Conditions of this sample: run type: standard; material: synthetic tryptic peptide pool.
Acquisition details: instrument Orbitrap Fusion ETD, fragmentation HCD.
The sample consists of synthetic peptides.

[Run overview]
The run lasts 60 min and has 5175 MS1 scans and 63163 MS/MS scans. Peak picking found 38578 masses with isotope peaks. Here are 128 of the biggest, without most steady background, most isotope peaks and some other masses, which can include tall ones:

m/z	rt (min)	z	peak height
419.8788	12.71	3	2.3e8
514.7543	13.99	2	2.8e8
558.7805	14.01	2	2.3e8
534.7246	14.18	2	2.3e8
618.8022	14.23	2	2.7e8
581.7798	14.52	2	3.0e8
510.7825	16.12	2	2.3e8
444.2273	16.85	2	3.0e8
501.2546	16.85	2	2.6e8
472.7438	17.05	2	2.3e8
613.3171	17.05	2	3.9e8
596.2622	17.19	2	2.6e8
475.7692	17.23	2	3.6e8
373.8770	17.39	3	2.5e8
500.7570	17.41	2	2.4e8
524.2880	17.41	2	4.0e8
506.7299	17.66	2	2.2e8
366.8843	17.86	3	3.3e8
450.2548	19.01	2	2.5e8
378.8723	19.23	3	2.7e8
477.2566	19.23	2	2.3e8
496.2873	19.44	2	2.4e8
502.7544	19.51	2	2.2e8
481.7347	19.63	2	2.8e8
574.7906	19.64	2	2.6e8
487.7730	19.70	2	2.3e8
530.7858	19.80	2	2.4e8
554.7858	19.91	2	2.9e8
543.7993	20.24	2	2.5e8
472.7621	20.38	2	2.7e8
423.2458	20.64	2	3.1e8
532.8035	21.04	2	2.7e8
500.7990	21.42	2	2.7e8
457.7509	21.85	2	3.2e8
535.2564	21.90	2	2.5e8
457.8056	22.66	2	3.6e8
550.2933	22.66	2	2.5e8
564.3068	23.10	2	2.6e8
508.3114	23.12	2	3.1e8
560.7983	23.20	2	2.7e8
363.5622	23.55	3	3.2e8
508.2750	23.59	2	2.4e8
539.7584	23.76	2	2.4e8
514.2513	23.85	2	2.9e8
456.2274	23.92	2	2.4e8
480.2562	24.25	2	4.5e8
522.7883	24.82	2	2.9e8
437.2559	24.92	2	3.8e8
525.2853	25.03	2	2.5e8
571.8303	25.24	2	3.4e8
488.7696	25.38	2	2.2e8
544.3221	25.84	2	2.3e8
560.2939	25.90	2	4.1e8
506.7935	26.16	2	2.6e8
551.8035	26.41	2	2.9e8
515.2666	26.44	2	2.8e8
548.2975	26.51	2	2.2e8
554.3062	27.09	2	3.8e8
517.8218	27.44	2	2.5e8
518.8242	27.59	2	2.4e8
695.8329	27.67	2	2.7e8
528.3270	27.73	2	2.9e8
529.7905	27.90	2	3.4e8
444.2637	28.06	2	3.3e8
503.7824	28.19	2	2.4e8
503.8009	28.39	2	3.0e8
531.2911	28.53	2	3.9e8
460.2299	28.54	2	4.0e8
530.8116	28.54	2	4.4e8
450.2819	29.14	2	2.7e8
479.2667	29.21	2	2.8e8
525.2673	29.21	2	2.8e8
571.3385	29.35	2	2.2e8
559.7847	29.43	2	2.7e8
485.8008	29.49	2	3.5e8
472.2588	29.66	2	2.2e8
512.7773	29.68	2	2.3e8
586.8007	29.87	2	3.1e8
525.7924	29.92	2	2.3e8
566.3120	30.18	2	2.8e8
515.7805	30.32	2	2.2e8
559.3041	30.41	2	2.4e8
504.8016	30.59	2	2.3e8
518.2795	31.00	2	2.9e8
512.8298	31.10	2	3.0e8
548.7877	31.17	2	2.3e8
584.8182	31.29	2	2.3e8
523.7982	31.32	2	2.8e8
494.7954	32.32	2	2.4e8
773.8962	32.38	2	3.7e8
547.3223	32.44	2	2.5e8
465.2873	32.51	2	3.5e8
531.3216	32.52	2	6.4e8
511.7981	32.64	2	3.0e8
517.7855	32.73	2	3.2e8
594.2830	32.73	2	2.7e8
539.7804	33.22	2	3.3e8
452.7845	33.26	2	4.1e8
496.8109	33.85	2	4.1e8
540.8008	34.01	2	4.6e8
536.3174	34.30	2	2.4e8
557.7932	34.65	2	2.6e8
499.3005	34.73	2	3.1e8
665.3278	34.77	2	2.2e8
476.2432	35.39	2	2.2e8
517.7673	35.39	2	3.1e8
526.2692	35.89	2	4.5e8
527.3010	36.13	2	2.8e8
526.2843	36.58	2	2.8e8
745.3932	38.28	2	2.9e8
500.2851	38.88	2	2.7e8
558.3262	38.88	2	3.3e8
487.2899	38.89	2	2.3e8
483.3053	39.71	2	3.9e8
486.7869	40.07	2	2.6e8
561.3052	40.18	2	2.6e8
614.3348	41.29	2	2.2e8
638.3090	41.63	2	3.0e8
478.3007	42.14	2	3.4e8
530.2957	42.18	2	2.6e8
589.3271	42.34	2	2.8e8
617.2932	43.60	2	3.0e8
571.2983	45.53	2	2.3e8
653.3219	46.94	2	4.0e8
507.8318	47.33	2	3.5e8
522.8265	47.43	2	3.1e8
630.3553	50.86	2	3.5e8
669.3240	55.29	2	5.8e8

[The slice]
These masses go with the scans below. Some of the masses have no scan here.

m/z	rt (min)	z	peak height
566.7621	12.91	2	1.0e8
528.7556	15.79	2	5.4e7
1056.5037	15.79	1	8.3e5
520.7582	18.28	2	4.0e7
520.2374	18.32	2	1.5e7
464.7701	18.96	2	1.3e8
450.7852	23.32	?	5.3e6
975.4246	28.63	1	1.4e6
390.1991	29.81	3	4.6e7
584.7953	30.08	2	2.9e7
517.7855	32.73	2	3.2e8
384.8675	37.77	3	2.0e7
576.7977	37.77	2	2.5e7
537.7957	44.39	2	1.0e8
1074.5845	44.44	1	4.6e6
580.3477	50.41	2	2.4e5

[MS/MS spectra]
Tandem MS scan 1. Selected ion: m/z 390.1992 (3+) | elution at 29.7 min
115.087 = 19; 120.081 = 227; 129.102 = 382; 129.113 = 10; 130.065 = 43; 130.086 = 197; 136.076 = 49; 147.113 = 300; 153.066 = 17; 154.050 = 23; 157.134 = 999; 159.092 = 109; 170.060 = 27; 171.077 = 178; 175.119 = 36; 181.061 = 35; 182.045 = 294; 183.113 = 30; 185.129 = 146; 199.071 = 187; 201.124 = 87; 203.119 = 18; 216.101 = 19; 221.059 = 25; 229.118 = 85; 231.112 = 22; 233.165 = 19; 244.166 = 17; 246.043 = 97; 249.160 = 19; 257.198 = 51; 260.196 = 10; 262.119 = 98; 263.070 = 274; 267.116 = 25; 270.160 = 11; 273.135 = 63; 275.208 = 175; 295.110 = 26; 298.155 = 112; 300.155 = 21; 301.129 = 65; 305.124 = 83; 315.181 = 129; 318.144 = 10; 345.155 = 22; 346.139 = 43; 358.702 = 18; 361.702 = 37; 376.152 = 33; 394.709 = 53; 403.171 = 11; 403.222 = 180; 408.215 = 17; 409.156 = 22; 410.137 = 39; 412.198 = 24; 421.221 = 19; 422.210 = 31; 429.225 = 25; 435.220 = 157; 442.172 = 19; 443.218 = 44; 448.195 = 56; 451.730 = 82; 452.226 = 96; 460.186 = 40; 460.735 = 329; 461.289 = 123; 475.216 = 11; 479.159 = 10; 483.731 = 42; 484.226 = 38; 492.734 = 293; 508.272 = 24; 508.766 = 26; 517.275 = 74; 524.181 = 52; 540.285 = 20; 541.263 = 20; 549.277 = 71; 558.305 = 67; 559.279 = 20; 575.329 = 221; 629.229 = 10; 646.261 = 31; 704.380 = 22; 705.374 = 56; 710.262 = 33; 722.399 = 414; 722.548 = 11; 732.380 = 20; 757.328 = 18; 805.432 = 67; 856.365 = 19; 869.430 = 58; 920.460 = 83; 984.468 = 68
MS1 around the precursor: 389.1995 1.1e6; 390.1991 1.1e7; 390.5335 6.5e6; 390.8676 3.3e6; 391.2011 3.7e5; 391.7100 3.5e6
Peak identities: 120.08: immonium F; 129.10: y1-H2O; 130.09: y1-NH3; 147.11: y1; 157.13: a2; 159.09: immonium W; 185.13: b2; 201.12: internal LD-CO; 229.12: internal LD; 257.20: y2-H2O; 262.12: internal FN; 263.07: internal DM[Oxidation]; 267.12: internal M[Oxidation]F-CO; 273.14: internal NW-CO; 275.21: y2; 295.11: internal M[Oxidation]F; 300.16: b3; 301.13: internal NW; 315.18: internal WK; 361.70: y5²⁺; 376.15: internal LDM[Oxidation]; 403.22: y6-CH4SO²⁺; 409.16: internal M[Oxidation]FN; 410.14: internal DM[Oxidation]F; 429.23: internal NWK; 435.22: y6²⁺; 448.20: internal FNW; 460.74: y7-CH4SO²⁺; 461.29: y3; 483.73: y7-H2O²⁺; 484.23: y7-H2O²⁺ isotope; 492.73: y7²⁺; 517.28: y8-CH4SO²⁺; 524.18: internal DM[Oxidation]FN; 549.28: y8²⁺; 558.31: y4-NH3; 575.33: y4; 705.37: y5-NH3; 722.40: y5; 805.43: y6-CH4SO; 869.43: y6; 920.46: y7-CH4SO; 984.47: y7
Interpretation: ALDM[Oxidation]FNWKK
Match confidence: 0.99

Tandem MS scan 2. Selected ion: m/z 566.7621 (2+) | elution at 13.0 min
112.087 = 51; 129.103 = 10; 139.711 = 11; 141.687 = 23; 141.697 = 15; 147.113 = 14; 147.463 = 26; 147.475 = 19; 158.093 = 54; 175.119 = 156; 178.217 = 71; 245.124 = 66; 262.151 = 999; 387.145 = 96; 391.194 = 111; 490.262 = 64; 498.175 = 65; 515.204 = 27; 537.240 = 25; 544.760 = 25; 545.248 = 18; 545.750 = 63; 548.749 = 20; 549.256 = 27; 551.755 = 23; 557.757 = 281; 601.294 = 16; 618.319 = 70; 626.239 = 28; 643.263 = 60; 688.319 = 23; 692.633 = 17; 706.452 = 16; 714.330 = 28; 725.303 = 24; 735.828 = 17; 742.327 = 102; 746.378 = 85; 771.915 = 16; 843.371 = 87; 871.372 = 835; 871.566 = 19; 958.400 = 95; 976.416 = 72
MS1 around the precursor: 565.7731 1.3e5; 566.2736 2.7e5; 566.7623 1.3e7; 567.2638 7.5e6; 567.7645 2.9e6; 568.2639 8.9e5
Peak identities: none
Interpretation: no reliable match

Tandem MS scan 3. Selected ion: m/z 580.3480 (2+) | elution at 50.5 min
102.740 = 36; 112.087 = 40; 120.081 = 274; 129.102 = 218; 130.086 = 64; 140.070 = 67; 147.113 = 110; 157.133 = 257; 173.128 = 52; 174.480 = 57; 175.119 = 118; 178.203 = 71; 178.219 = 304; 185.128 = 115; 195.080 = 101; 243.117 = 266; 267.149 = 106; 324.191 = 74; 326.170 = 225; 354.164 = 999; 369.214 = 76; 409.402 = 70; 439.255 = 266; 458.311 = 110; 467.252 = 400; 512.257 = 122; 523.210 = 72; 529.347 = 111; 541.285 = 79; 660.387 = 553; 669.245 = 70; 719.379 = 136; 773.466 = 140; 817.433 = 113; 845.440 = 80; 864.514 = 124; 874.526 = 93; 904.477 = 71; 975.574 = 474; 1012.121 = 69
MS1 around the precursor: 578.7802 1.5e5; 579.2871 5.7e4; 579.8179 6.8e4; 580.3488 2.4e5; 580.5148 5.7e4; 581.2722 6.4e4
Peak identities: 112.09: immonium R-NH3; 157.13: a2; 175.12: y1; 185.13: b2; 369.21: b4-H2O; 458.31: y4; 529.35: y5; 660.39: y6; 773.47: y7; 874.53: y8; 975.57: y9
Interpretation: AITTLMAGILR
Match confidence: 0.99

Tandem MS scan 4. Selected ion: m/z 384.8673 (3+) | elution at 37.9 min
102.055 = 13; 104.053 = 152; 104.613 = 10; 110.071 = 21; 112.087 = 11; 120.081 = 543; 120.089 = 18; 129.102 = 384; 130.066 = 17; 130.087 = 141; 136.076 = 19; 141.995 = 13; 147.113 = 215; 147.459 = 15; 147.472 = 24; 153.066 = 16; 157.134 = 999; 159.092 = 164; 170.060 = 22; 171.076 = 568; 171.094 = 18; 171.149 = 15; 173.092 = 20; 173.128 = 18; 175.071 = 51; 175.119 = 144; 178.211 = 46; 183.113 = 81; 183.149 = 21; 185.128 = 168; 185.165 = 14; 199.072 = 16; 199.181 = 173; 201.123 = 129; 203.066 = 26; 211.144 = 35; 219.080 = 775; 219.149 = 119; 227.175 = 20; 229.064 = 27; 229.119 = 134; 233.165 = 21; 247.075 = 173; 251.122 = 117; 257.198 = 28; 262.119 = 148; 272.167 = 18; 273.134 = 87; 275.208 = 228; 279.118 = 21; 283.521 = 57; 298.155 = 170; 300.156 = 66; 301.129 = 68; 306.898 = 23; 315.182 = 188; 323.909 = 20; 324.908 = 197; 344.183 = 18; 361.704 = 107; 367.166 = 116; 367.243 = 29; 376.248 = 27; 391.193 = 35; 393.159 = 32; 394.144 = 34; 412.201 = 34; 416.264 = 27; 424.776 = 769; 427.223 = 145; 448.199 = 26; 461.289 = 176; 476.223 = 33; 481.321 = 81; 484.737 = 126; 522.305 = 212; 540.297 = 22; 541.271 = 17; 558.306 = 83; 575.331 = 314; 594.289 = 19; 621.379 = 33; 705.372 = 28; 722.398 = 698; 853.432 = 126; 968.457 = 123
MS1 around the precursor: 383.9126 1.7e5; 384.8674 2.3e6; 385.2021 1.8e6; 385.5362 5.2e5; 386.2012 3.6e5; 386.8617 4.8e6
Against scan 1, this peptide measures about 16.00 Da lighter. Recurring here: scan 1's b2, b3, y1, y2, y3, y4, y5 and y5²⁺. Moved by the same mass, divided by the ion's charge: that scan's y6 to 853.43, y6²⁺ to 427.22, y7 to 968.46, y7²⁺ to 484.74.
Peak identities: 104.05: immonium M; 120.08: immonium F; 129.10: y1-H2O; 130.09: y1-NH3; 147.11: y1; 157.13: a2; 159.09: immonium W; 185.13: b2; 201.12: internal LD-CO; 219.08: internal DM-CO; 229.12: internal LD; 247.08: internal DM; 251.12: internal MF-CO; 257.20: y2-H2O; 262.12: internal FN; 273.13: internal NW-CO; 275.21: y2; 279.12: internal MF; 300.16: b3; 301.13: internal NW; 315.18: internal WK; 361.70: y5²⁺; 393.16: internal MFN; 394.14: internal DMF; 427.22: y6²⁺; 448.20: internal FNW; 461.29: y3; 476.22: y7-NH3²⁺; 484.74: y7²⁺; 558.31: y4-NH3; 575.33: y4; 705.37: y5-NH3; 722.40: y5; 853.43: y6; 968.46: y7
Interpretation: ALDMFNWKK
Match confidence: 0.99

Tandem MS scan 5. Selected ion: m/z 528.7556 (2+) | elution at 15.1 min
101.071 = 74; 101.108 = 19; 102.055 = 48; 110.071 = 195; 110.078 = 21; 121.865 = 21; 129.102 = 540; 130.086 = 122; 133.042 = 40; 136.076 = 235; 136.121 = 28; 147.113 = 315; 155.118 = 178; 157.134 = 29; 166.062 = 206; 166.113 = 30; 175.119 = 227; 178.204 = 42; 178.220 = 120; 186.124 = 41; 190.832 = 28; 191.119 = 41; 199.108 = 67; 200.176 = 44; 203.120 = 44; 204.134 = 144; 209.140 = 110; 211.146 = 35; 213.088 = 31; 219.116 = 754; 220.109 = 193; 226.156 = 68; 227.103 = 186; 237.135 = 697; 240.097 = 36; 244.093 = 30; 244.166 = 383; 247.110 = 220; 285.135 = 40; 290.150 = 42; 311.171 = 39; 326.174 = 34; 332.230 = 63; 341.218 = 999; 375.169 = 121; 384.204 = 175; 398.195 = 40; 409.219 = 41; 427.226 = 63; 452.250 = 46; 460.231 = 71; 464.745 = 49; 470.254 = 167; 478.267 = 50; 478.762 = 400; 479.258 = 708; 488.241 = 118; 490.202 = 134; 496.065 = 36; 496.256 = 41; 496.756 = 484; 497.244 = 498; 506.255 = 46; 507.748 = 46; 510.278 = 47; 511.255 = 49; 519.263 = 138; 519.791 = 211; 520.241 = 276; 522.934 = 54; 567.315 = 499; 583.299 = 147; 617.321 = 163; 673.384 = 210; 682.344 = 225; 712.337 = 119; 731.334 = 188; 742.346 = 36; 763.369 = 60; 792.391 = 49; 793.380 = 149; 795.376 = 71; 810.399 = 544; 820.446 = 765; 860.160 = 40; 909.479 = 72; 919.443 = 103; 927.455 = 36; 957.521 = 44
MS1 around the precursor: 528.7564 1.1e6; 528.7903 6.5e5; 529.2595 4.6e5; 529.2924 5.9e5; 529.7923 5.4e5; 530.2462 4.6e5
Peak identities: 101.07: immonium Q; 101.11: immonium K; 102.06: immonium E; 129.10: y1-H2O; 130.09: y1-NH3; 147.11: y1; 219.12: a2; 226.16: y2-H2O; 244.17: y2; 247.11: b2; 311.17: b3-CH4SO; 341.22: y3; 375.17: b3; 452.25: y4-H2O; 470.25: y4; 490.20: b4; 496.76: prec-CH4SO²⁺; 520.24: prec-NH3²⁺; 567.32: y5; 682.34: y6; 792.39: y7-H2O; 793.38: y7-NH3; 810.40: y7; 909.48: y8
Interpretation: M[Oxidation]VQDPEPPK
Match confidence: 0.99

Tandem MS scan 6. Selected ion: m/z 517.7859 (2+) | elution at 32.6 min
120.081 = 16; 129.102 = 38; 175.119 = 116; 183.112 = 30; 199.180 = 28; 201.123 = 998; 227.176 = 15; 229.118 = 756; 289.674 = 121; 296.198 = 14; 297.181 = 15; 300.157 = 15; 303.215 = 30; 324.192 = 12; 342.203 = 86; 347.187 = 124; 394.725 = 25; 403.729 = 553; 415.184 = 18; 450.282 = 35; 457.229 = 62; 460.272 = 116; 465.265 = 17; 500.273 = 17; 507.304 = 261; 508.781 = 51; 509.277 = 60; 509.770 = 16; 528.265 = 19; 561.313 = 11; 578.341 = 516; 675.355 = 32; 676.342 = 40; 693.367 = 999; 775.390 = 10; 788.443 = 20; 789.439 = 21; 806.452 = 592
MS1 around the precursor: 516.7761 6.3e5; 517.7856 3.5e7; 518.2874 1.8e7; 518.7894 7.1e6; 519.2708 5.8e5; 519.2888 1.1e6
Peak identities: 120.08: immonium F; 175.12: y1; 199.18: internal LL-CO; 201.12: a2; 227.18: internal LL; 229.12: b2; 289.67: y5²⁺; 300.16: internal LDA; 303.22: y2; 324.19: b3-H2O; 342.20: b3; 347.19: y6²⁺; 394.73: y7-H2O²⁺; 403.73: y7²⁺; 450.28: y3; 457.23: b4; 460.27: y8²⁺; 500.27: a5; 507.30: y4; 508.78: prec-H2O²⁺; 509.28: prec-H2O²⁺ isotope; 509.77: prec-H2O²⁺ 2nd isotope; 528.27: b5; 561.31: y5-NH3; 578.34: y5; 675.36: y6-H2O; 676.34: y6-NH3; 693.37: y6; 788.44: y7-H2O; 806.45: y7
Interpretation: DLLDAGFKR
Match confidence: 0.99

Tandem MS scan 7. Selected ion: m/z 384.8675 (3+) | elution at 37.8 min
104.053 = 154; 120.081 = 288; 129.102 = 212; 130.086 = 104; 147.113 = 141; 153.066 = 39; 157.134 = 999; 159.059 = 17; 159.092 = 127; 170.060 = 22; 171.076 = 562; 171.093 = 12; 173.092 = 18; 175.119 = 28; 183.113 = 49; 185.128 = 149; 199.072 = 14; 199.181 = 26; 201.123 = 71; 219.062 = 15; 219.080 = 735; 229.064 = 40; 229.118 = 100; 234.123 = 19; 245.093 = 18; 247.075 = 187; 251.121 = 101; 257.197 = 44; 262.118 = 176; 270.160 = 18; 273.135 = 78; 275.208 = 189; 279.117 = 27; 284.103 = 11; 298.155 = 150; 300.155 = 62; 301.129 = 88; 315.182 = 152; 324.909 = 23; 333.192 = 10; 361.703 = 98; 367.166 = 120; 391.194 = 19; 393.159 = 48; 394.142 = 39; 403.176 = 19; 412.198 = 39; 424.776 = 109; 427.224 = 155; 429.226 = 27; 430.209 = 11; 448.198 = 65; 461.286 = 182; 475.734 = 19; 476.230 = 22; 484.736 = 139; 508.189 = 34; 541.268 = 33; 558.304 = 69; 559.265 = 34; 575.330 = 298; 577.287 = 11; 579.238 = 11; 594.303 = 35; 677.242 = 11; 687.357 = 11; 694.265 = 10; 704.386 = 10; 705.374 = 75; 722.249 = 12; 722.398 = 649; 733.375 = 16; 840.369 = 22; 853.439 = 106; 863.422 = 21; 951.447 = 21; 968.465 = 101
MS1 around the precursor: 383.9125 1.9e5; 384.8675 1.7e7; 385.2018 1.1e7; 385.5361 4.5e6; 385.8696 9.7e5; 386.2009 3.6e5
Same precursor as scan 4 and at about the same time. Recurring here: scan 4's y3, y4, y5, y5²⁺, y6, y6²⁺, y7 and y7²⁺.
Peak identities: 104.05: immonium M; 120.08: immonium F; 129.10: y1-H2O; 130.09: y1-NH3; 147.11: y1; 157.13: a2; 159.09: immonium W; 185.13: b2; 201.12: internal LD-CO; 219.08: internal DM-CO; 229.12: internal LD; 234.12: internal FN-CO; 247.08: internal DM; 251.12: internal MF-CO; 257.20: y2-H2O; 262.12: internal FN; 273.14: internal NW-CO; 275.21: y2; 279.12: internal MF; 300.16: b3; 301.13: internal NW; 315.18: internal WK; 361.70: y5²⁺; 393.16: internal MFN; 394.14: internal DMF; 427.22: y6²⁺; 429.23: internal NWK; 448.20: internal FNW; 461.29: y3; 475.73: y7-H2O²⁺; 476.23: y7-H2O²⁺ isotope; 484.74: y7²⁺; 508.19: internal DMFN; 558.30: y4-NH3; 575.33: y4; 579.24: internal MFNW; 705.37: y5-NH3; 722.40: y5; 853.44: y6; 951.45: y7-NH3; 968.47: y7
Interpretation: ALDMFNWKK
Match confidence: 0.99

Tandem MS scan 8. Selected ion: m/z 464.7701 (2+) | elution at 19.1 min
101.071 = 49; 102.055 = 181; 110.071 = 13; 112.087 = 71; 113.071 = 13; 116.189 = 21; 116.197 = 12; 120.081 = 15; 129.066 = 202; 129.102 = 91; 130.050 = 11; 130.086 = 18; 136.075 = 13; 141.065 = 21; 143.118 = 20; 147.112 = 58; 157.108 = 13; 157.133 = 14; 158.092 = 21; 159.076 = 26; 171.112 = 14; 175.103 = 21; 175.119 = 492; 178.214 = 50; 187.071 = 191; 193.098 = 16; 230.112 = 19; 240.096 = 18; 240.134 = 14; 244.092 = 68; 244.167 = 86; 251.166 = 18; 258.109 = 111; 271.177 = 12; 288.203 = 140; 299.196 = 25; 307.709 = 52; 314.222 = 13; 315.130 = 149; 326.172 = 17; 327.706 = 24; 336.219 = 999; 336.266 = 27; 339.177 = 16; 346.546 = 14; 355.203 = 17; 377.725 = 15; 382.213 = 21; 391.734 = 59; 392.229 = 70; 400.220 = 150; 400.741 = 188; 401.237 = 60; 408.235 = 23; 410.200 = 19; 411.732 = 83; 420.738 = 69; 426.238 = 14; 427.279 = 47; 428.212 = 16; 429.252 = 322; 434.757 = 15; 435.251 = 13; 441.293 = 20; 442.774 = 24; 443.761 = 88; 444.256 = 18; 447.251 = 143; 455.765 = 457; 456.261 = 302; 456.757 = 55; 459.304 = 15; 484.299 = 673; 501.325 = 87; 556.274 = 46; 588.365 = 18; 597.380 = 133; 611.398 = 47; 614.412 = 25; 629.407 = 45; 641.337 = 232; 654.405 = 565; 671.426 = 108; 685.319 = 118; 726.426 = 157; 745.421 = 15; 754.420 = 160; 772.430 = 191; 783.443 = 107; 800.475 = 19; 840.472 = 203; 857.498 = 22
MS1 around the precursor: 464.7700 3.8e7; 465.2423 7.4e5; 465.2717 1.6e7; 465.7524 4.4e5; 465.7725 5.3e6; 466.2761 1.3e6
Peak identities: 101.07: a2; 102.06: immonium E; 112.09: immonium R-NH3; 129.07: b2; 143.12: internal GL-CO; 157.11: y1-H2O; 158.09: y1-NH3; 159.08: internal GE-CO; 171.11: internal GL; 175.12: y1; 187.07: internal GE; 230.11: a3; 240.10: b3-H2O; 244.09: internal GEG; 251.17: y4²⁺; 258.11: b3; 271.18: y2-NH3; 288.20: y2; 299.20: y5-NH3²⁺; 307.71: y5²⁺; 315.13: b4; 327.71: y6-NH3²⁺; 336.22: y6²⁺; 391.73: y7-H2O²⁺; 392.23: y7-NH3²⁺; 400.22: a5; 400.74: y7²⁺; 401.24: y7²⁺ isotope; 410.20: b5-H2O; 420.74: y8-NH3²⁺; 427.28: y3-NH3; 428.21: b5; 429.25: y8²⁺; 455.77: prec-H2O²⁺; 456.26: prec-NH3²⁺; 456.76: prec-NH3²⁺ isotope; 484.30: y4-NH3; 501.33: y4; 597.38: y5-NH3; 614.41: y5; 641.34: b7; 654.41: y6-NH3; 671.43: y6; 726.43: a8; 754.42: b8; 783.44: y7-NH3; 800.48: y7; 840.47: y8-NH3; 857.50: y8
Interpretation: AGEGLGRLR
Match confidence: 0.95

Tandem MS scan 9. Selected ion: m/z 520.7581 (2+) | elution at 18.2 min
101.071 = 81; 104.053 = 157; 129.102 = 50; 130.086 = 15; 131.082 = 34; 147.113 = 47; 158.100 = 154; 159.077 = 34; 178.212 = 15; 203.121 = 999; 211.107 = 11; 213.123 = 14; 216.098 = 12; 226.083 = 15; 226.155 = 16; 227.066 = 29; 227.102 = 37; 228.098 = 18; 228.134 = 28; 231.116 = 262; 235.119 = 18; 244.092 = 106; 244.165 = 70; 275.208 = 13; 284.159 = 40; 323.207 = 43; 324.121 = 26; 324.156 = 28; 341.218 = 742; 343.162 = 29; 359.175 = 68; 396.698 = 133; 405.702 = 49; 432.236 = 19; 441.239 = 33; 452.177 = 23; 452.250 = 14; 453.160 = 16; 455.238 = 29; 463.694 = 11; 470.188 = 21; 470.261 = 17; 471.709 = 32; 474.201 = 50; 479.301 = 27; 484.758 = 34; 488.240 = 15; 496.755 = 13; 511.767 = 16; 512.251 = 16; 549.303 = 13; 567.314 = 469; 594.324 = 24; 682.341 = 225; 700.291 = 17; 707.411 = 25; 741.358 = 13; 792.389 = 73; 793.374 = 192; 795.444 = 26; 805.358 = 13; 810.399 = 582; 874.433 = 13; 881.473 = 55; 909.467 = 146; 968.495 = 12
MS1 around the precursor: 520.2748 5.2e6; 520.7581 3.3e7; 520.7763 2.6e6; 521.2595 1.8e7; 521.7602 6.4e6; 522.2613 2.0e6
Against scan 5, this peptide measures about 15.99 Da lighter. The peaks in common include that scan's y1, y2, y3, y4, y5, y6, y7 and y8. Shifted by that mass: scan 5's b2 to 231.12, b3 to 359.18, b4 to 474.20.
Peak identities: 101.07: immonium Q; 104.05: immonium M; 129.10: y1-H2O; 130.09: y1-NH3; 147.11: y1; 203.12: a2; 216.10: internal QD-CO; 226.16: y2-H2O; 227.10: internal PE; 228.13: internal VQ; 231.12: b2; 244.09: internal QD; 244.17: y2; 284.16: y5²⁺; 323.21: y3-H2O; 324.16: internal PEP; 341.22: y3; 343.16: internal VQD; 359.18: b3; 396.70: y7-H2O²⁺; 405.70: y7²⁺; 452.25: y4-H2O; 455.24: y8²⁺; 470.19: internal QDPE; 470.26: y4; 474.20: b4; 549.30: y5-H2O; 567.31: y5; 682.34: y6; 700.29: b6; 792.39: y7-H2O; 793.37: y7-NH3; 810.40: y7; 909.47: y8
Interpretation: MVQDPEPPK
Match confidence: 0.99

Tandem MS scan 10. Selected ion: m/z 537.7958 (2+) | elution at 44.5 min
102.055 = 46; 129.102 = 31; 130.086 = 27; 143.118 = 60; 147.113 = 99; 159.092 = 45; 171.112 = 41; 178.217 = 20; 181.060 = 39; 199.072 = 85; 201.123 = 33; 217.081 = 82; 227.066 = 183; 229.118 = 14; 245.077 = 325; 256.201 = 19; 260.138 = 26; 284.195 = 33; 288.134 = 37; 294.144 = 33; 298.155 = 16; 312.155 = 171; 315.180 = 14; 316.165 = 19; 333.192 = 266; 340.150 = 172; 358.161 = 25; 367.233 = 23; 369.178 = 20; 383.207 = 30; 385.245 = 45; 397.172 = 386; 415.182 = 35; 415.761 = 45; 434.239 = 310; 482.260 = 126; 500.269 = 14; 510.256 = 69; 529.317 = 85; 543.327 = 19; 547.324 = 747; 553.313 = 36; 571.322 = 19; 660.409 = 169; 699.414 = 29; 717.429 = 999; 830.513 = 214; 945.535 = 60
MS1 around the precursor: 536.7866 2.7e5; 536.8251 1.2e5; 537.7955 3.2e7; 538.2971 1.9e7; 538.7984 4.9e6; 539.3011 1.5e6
Peak identities: 102.06: a1; 129.10: y1-H2O; 130.09: y1-NH3; 143.12: internal IG-CO; 147.11: y1; 159.09: immonium W; 171.11: internal IG; 201.12: internal DI-CO; 217.08: a2; 227.07: b2-H2O; 229.12: internal DI; 245.08: b2; 260.14: internal TW-CO; 284.20: internal IGI; 288.13: internal TW; 315.18: y2-H2O; 316.17: y2-NH3; 333.19: y2; 340.15: b3-H2O; 358.16: b3; 385.25: internal GILT; 397.17: b4-H2O; 415.18: b4; 415.76: y7²⁺; 434.24: y3; 510.26: b5-H2O; 529.32: y4-H2O; 547.32: y4; 660.41: y5; 699.41: y6-H2O; 717.43: y6; 830.51: y7; 945.54: y8
Interpretation: EDIGILTWK
Match confidence: 0.99

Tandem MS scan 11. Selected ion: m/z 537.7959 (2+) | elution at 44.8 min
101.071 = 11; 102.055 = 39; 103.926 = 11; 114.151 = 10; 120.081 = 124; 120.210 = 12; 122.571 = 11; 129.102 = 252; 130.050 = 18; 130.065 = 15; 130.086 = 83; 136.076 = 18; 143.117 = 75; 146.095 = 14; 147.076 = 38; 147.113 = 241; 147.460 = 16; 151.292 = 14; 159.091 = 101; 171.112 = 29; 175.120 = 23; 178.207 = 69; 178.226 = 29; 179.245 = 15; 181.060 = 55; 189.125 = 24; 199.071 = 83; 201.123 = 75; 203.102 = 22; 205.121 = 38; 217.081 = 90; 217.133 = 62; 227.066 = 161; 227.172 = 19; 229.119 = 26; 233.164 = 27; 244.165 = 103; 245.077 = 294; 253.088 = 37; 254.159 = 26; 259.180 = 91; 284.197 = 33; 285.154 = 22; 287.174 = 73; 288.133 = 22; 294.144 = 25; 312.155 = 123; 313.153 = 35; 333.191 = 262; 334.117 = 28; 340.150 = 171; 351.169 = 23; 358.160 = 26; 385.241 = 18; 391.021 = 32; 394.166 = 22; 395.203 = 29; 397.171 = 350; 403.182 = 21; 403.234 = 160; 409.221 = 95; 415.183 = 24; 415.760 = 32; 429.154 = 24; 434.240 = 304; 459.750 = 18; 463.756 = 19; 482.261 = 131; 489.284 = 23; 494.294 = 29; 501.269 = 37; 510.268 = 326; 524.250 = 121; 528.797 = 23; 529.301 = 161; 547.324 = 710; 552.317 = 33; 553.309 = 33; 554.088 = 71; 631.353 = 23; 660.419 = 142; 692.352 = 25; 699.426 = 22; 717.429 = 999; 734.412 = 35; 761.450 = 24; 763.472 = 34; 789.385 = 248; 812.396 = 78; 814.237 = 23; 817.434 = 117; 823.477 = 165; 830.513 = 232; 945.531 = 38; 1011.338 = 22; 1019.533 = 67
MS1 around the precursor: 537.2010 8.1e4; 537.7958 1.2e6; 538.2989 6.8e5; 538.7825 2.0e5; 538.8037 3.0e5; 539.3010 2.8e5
The same precursor as scan 10 and at about the same time. Recurring here: that scan's y1, y2, y3, y4, y6, y7, y7²⁺ and y8.
Peak identities: 102.06: a1; 129.10: y1-H2O; 130.09: y1-NH3; 143.12: internal IG-CO; 147.11: y1; 159.09: immonium W; 171.11: internal IG; 201.12: internal DI-CO; 217.08: a2; 227.07: b2-H2O; 227.17: internal IL; 229.12: internal DI; 245.08: b2; 284.20: internal IGI; 288.13: internal TW; 333.19: y2; 340.15: b3-H2O; 358.16: b3; 385.24: internal GILT; 397.17: b4-H2O; 415.18: b4; 415.76: y7²⁺; 434.24: y3; 547.32: y4; 699.43: y6-H2O; 717.43: y6; 830.51: y7; 945.53: y8
Interpretation: EDIGILTWK
Match confidence: 0.99

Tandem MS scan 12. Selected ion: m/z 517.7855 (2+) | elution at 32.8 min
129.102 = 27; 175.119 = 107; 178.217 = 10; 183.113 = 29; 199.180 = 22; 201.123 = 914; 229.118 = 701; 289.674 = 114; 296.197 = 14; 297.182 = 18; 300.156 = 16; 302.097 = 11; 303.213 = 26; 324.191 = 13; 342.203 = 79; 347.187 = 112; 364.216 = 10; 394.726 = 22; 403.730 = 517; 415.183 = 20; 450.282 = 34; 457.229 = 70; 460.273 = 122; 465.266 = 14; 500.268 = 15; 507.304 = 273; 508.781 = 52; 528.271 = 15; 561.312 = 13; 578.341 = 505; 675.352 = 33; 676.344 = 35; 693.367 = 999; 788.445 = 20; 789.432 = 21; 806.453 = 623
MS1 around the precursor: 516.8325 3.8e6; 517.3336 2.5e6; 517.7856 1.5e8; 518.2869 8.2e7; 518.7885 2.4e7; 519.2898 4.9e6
Same precursor as scan 6 and at about the same time. Recurring here: that scan's y4, y5, y5²⁺, y6, y6²⁺, y7, y7²⁺ and y8²⁺.
Peak identities: 175.12: y1; 201.12: a2; 229.12: b2; 289.67: y5²⁺; 300.16: internal LDA; 303.21: y2; 324.19: b3-H2O; 342.20: b3; 347.19: y6²⁺; 394.73: y7-H2O²⁺; 403.73: y7²⁺; 450.28: y3; 457.23: b4; 460.27: y8²⁺; 500.27: a5; 507.30: y4; 508.78: prec-H2O²⁺; 528.27: b5; 561.31: y5-NH3; 578.34: y5; 675.35: y6-H2O; 676.34: y6-NH3; 693.37: y6; 788.45: y7-H2O; 789.43: y7-NH3; 806.45: y7
Interpretation: DLLDAGFKR
Match confidence: 0.99

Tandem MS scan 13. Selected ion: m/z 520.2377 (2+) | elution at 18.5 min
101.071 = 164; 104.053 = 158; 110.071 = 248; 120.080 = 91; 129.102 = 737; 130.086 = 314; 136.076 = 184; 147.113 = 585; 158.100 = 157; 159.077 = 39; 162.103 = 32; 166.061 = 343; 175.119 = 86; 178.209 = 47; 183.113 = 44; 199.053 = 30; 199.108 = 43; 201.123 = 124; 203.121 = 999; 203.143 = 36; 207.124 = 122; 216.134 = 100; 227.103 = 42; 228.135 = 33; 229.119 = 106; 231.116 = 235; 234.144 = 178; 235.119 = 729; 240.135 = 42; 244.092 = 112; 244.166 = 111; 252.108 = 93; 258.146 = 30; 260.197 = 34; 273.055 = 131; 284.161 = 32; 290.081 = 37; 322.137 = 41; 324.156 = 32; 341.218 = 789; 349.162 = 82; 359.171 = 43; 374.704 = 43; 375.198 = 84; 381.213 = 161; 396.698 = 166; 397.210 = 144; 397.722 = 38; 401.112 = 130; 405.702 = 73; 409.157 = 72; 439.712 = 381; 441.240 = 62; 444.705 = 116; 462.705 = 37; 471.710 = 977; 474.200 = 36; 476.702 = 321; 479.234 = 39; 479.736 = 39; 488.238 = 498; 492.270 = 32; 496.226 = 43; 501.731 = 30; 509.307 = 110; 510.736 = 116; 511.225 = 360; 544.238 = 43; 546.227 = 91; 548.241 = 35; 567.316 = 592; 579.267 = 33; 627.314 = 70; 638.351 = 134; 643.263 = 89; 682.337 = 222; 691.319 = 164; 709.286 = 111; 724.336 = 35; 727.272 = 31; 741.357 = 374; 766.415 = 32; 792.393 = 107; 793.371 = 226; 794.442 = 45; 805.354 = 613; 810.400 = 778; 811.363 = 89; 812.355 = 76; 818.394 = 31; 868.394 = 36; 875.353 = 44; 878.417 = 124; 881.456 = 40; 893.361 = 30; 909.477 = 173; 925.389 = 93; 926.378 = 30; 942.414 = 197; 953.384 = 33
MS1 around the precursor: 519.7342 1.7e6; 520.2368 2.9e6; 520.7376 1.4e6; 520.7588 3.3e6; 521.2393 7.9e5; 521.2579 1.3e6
Peak identities: 104.05: immonium M; 110.07: immonium H; 120.08: immonium F; 129.10: y1-H2O; 130.09: y1-NH3; 136.08: immonium Y; 147.11: y1; 207.12: a2; 216.13: y2-H2O; 234.14: y2; 235.12: b2; 322.14: b5²⁺; 349.16: b3; 397.21: y3; 409.16: internal NFM[Oxidation]; 439.71: y7-CH4SO²⁺; 462.71: y7-H2O²⁺; 471.71: y7²⁺; 488.24: prec-CH4SO²⁺; 496.23: b4; 544.24: y4; 579.27: b5-CH4SO; 627.31: y5-CH4SO; 643.26: b5; 691.32: y5; 741.36: y6-CH4SO; 805.35: y6; 875.35: b7-H2O; 878.42: y7-CH4SO; 893.36: b7; 925.39: y7-NH3; 926.38: y7-NH3 isotope; 942.41: y7
Interpretation: PHNFM[Oxidation]YSK
Match confidence: 0.99

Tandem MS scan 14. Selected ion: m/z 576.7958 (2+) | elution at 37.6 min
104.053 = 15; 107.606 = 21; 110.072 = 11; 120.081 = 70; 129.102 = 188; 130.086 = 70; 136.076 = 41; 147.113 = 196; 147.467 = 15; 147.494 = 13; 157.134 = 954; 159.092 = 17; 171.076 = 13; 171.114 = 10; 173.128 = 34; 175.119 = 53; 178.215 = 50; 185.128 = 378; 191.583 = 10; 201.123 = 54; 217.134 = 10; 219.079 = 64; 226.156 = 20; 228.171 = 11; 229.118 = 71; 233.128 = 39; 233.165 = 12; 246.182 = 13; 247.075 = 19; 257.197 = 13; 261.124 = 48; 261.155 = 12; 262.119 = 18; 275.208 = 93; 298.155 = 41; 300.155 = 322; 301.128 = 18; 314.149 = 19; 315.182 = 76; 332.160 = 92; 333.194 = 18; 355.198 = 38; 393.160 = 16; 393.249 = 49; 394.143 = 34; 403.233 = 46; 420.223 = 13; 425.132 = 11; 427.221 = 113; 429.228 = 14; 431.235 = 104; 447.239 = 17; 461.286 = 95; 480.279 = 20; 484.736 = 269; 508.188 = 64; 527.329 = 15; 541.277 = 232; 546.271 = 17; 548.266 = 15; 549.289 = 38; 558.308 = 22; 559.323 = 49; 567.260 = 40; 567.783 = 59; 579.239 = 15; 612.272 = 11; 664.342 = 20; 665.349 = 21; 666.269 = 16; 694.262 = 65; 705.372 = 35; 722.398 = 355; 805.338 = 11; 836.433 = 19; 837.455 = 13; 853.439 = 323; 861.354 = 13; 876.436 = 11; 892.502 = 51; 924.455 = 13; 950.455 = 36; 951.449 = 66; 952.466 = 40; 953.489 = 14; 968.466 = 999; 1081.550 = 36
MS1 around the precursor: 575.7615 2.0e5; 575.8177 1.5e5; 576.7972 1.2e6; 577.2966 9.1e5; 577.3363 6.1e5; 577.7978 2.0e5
Same neutral mass as scan 4, in a different charge state and at about the same time. Shared peaks include that scan's y1, y2, y3, y5, y6, y6²⁺, y7 and y7²⁺.
Peak identities: 104.05: immonium M; 120.08: immonium F; 129.10: y1-H2O; 130.09: y1-NH3; 147.11: y1; 157.13: a2; 159.09: immonium W; 185.13: b2; 201.12: internal LD-CO; 219.08: internal DM-CO; 229.12: internal LD; 247.08: internal DM; 257.20: y2-H2O; 262.12: internal FN; 275.21: y2; 300.16: b3; 301.13: internal NW; 315.18: internal WK; 393.16: internal MFN; 394.14: internal DMF; 427.22: y6²⁺; 429.23: internal NWK; 461.29: y3; 484.74: y7²⁺; 508.19: internal DMFN; 541.28: y8²⁺; 558.31: y4-NH3; 579.24: internal MFNW; 705.37: y5-NH3; 722.40: y5; 853.44: y6; 861.35: b7-NH3; 950.46: y7-H2O; 968.47: y7; 1081.55: y8
Interpretation: ALDMFNWKK
Match confidence: 0.99

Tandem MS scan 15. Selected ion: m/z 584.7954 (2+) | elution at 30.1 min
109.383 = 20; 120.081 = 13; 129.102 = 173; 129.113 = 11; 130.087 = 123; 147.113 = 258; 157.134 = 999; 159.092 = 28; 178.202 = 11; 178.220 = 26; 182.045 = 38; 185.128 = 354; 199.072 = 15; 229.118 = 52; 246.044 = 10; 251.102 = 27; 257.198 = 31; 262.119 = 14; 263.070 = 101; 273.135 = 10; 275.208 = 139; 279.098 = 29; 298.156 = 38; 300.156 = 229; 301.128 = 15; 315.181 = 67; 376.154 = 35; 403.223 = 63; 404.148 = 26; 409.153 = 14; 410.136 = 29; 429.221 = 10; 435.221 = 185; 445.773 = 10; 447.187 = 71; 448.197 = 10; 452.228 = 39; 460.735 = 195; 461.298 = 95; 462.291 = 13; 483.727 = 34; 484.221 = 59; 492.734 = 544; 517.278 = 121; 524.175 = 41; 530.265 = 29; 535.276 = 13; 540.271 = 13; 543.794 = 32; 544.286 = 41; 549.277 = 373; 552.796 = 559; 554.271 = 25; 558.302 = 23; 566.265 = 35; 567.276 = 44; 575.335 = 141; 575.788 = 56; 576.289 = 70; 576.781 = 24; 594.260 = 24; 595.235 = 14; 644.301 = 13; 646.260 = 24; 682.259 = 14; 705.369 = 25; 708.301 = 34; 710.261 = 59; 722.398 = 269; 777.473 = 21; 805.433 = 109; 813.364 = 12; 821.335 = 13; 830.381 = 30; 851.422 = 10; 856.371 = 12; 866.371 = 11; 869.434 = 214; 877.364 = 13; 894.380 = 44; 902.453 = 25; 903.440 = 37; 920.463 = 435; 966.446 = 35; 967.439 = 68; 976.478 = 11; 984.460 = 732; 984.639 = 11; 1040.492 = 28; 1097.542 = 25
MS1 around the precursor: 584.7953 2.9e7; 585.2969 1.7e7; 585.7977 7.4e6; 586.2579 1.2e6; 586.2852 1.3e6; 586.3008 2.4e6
Same neutral mass as scan 1, at another charge and at about the same time. The peaks in common include that scan's y2, y4, y5, y6, y6²⁺, y7, y7²⁺ and y8²⁺.
Peak identities: 120.08: immonium F; 129.10: y1-H2O; 130.09: y1-NH3; 147.11: y1; 157.13: a2; 159.09: immonium W; 185.13: b2; 229.12: internal LD; 257.20: y2-H2O; 262.12: internal FN; 263.07: internal DM[Oxidation]; 273.14: internal NW-CO; 275.21: y2; 300.16: b3; 301.13: internal NW; 315.18: internal WK; 376.15: internal LDM[Oxidation]; 403.22: y6-CH4SO²⁺; 409.15: internal M[Oxidation]FN; 410.14: internal DM[Oxidation]F; 429.22: internal NWK; 435.22: y6²⁺; 447.19: b4; 448.20: internal FNW; 460.74: y7-CH4SO²⁺; 483.73: y7-H2O²⁺; 484.22: y7-NH3²⁺; 492.73: y7²⁺; 517.28: y8-CH4SO²⁺; 524.18: internal DM[Oxidation]FN; 530.27: b5-CH4SO; 540.27: y8-H2O²⁺; 549.28: y8²⁺; 552.80: prec-CH4SO²⁺; 558.30: y4-NH3; 566.27: a5; 575.34: y4; 575.79: prec-H2O²⁺; 576.29: internal FNWK; 594.26: b5; 595.24: internal M[Oxidation]FNW; 644.30: b6-CH4SO; 705.37: y5-NH3; 708.30: b6; 722.40: y5; 805.43: y6-CH4SO; 830.38: b7-CH4SO; 869.43: y6; 894.38: b7; 920.46: y7-CH4SO; 966.45: y7-H2O; 967.44: y7-NH3; 984.46: y7; 1097.54: y8
Interpretation: ALDM[Oxidation]FNWKK
Match confidence: 0.99

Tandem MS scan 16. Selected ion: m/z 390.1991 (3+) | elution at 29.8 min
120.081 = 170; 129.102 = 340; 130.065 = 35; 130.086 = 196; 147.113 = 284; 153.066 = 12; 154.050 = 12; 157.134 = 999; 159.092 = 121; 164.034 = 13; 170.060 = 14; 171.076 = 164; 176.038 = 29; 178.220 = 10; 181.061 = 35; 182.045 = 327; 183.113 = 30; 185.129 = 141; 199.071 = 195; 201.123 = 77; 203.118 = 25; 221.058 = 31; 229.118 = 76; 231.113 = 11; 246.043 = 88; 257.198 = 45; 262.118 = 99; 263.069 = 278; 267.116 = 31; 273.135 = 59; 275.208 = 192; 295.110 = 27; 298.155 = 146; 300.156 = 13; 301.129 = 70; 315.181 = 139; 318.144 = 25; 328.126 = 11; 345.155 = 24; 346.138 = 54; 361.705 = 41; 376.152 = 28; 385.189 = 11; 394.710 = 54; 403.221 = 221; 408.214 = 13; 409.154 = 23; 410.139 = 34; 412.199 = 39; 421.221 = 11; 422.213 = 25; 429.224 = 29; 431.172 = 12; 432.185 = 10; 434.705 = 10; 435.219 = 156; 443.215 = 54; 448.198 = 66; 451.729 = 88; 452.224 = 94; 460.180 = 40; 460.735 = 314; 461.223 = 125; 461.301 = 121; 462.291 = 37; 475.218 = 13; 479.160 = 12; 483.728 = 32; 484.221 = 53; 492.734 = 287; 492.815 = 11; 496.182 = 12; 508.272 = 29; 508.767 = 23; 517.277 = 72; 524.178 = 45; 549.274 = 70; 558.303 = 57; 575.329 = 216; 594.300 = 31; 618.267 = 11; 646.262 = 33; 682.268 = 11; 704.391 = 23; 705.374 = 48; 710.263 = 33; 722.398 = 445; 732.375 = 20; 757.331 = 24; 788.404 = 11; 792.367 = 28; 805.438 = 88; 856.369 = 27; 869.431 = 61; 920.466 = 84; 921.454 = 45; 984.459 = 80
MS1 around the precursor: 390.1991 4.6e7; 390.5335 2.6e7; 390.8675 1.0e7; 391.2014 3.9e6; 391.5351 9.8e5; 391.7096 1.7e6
Same precursor as scan 1 and at about the same time. Shared peaks include scan 1's y4, y5, y5²⁺, y6, y6²⁺, y7, y7²⁺ and y8²⁺.
Peak identities: 120.08: immonium F; 129.10: y1-H2O; 130.09: y1-NH3; 147.11: y1; 157.13: a2; 159.09: immonium W; 185.13: b2; 201.12: internal LD-CO; 229.12: internal LD; 257.20: y2-H2O; 262.12: internal FN; 263.07: internal DM[Oxidation]; 267.12: internal M[Oxidation]F-CO; 273.14: internal NW-CO; 275.21: y2; 295.11: internal M[Oxidation]F; 300.16: b3; 301.13: internal NW; 315.18: internal WK; 361.71: y5²⁺; 376.15: internal LDM[Oxidation]; 403.22: y6-CH4SO²⁺; 409.15: internal M[Oxidation]FN; 410.14: internal DM[Oxidation]F; 429.22: internal NWK; 435.22: y6²⁺; 448.20: internal FNW; 460.74: y7-CH4SO²⁺; 483.73: y7-H2O²⁺; 484.22: y7-NH3²⁺; 492.73: y7²⁺; 517.28: y8-CH4SO²⁺; 524.18: internal DM[Oxidation]FN; 549.27: y8²⁺; 558.30: y4-NH3; 575.33: y4; 705.37: y5-NH3; 722.40: y5; 805.44: y6-CH4SO; 869.43: y6; 920.47: y7-CH4SO; 984.46: y7
Interpretation: ALDM[Oxidation]FNWKK
Match confidence: 0.99

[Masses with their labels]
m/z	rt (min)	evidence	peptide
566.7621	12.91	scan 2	not assigned
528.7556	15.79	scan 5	M[Oxidation]VQDPEPPK
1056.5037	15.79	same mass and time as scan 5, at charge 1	M[Oxidation]VQDPEPPK
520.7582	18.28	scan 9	MVQDPEPPK
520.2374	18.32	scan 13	PHNFM[Oxidation]YSK
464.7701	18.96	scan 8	AGEGLGRLR
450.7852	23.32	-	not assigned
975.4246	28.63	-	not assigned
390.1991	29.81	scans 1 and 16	ALDM[Oxidation]FNWKK
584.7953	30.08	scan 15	ALDM[Oxidation]FNWKK
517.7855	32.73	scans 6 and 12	DLLDAGFKR
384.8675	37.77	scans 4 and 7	ALDMFNWKK
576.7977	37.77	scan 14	ALDMFNWKK
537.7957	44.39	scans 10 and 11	EDIGILTWK
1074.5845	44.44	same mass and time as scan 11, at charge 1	EDIGILTWK
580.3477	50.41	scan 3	AITTLMAGILR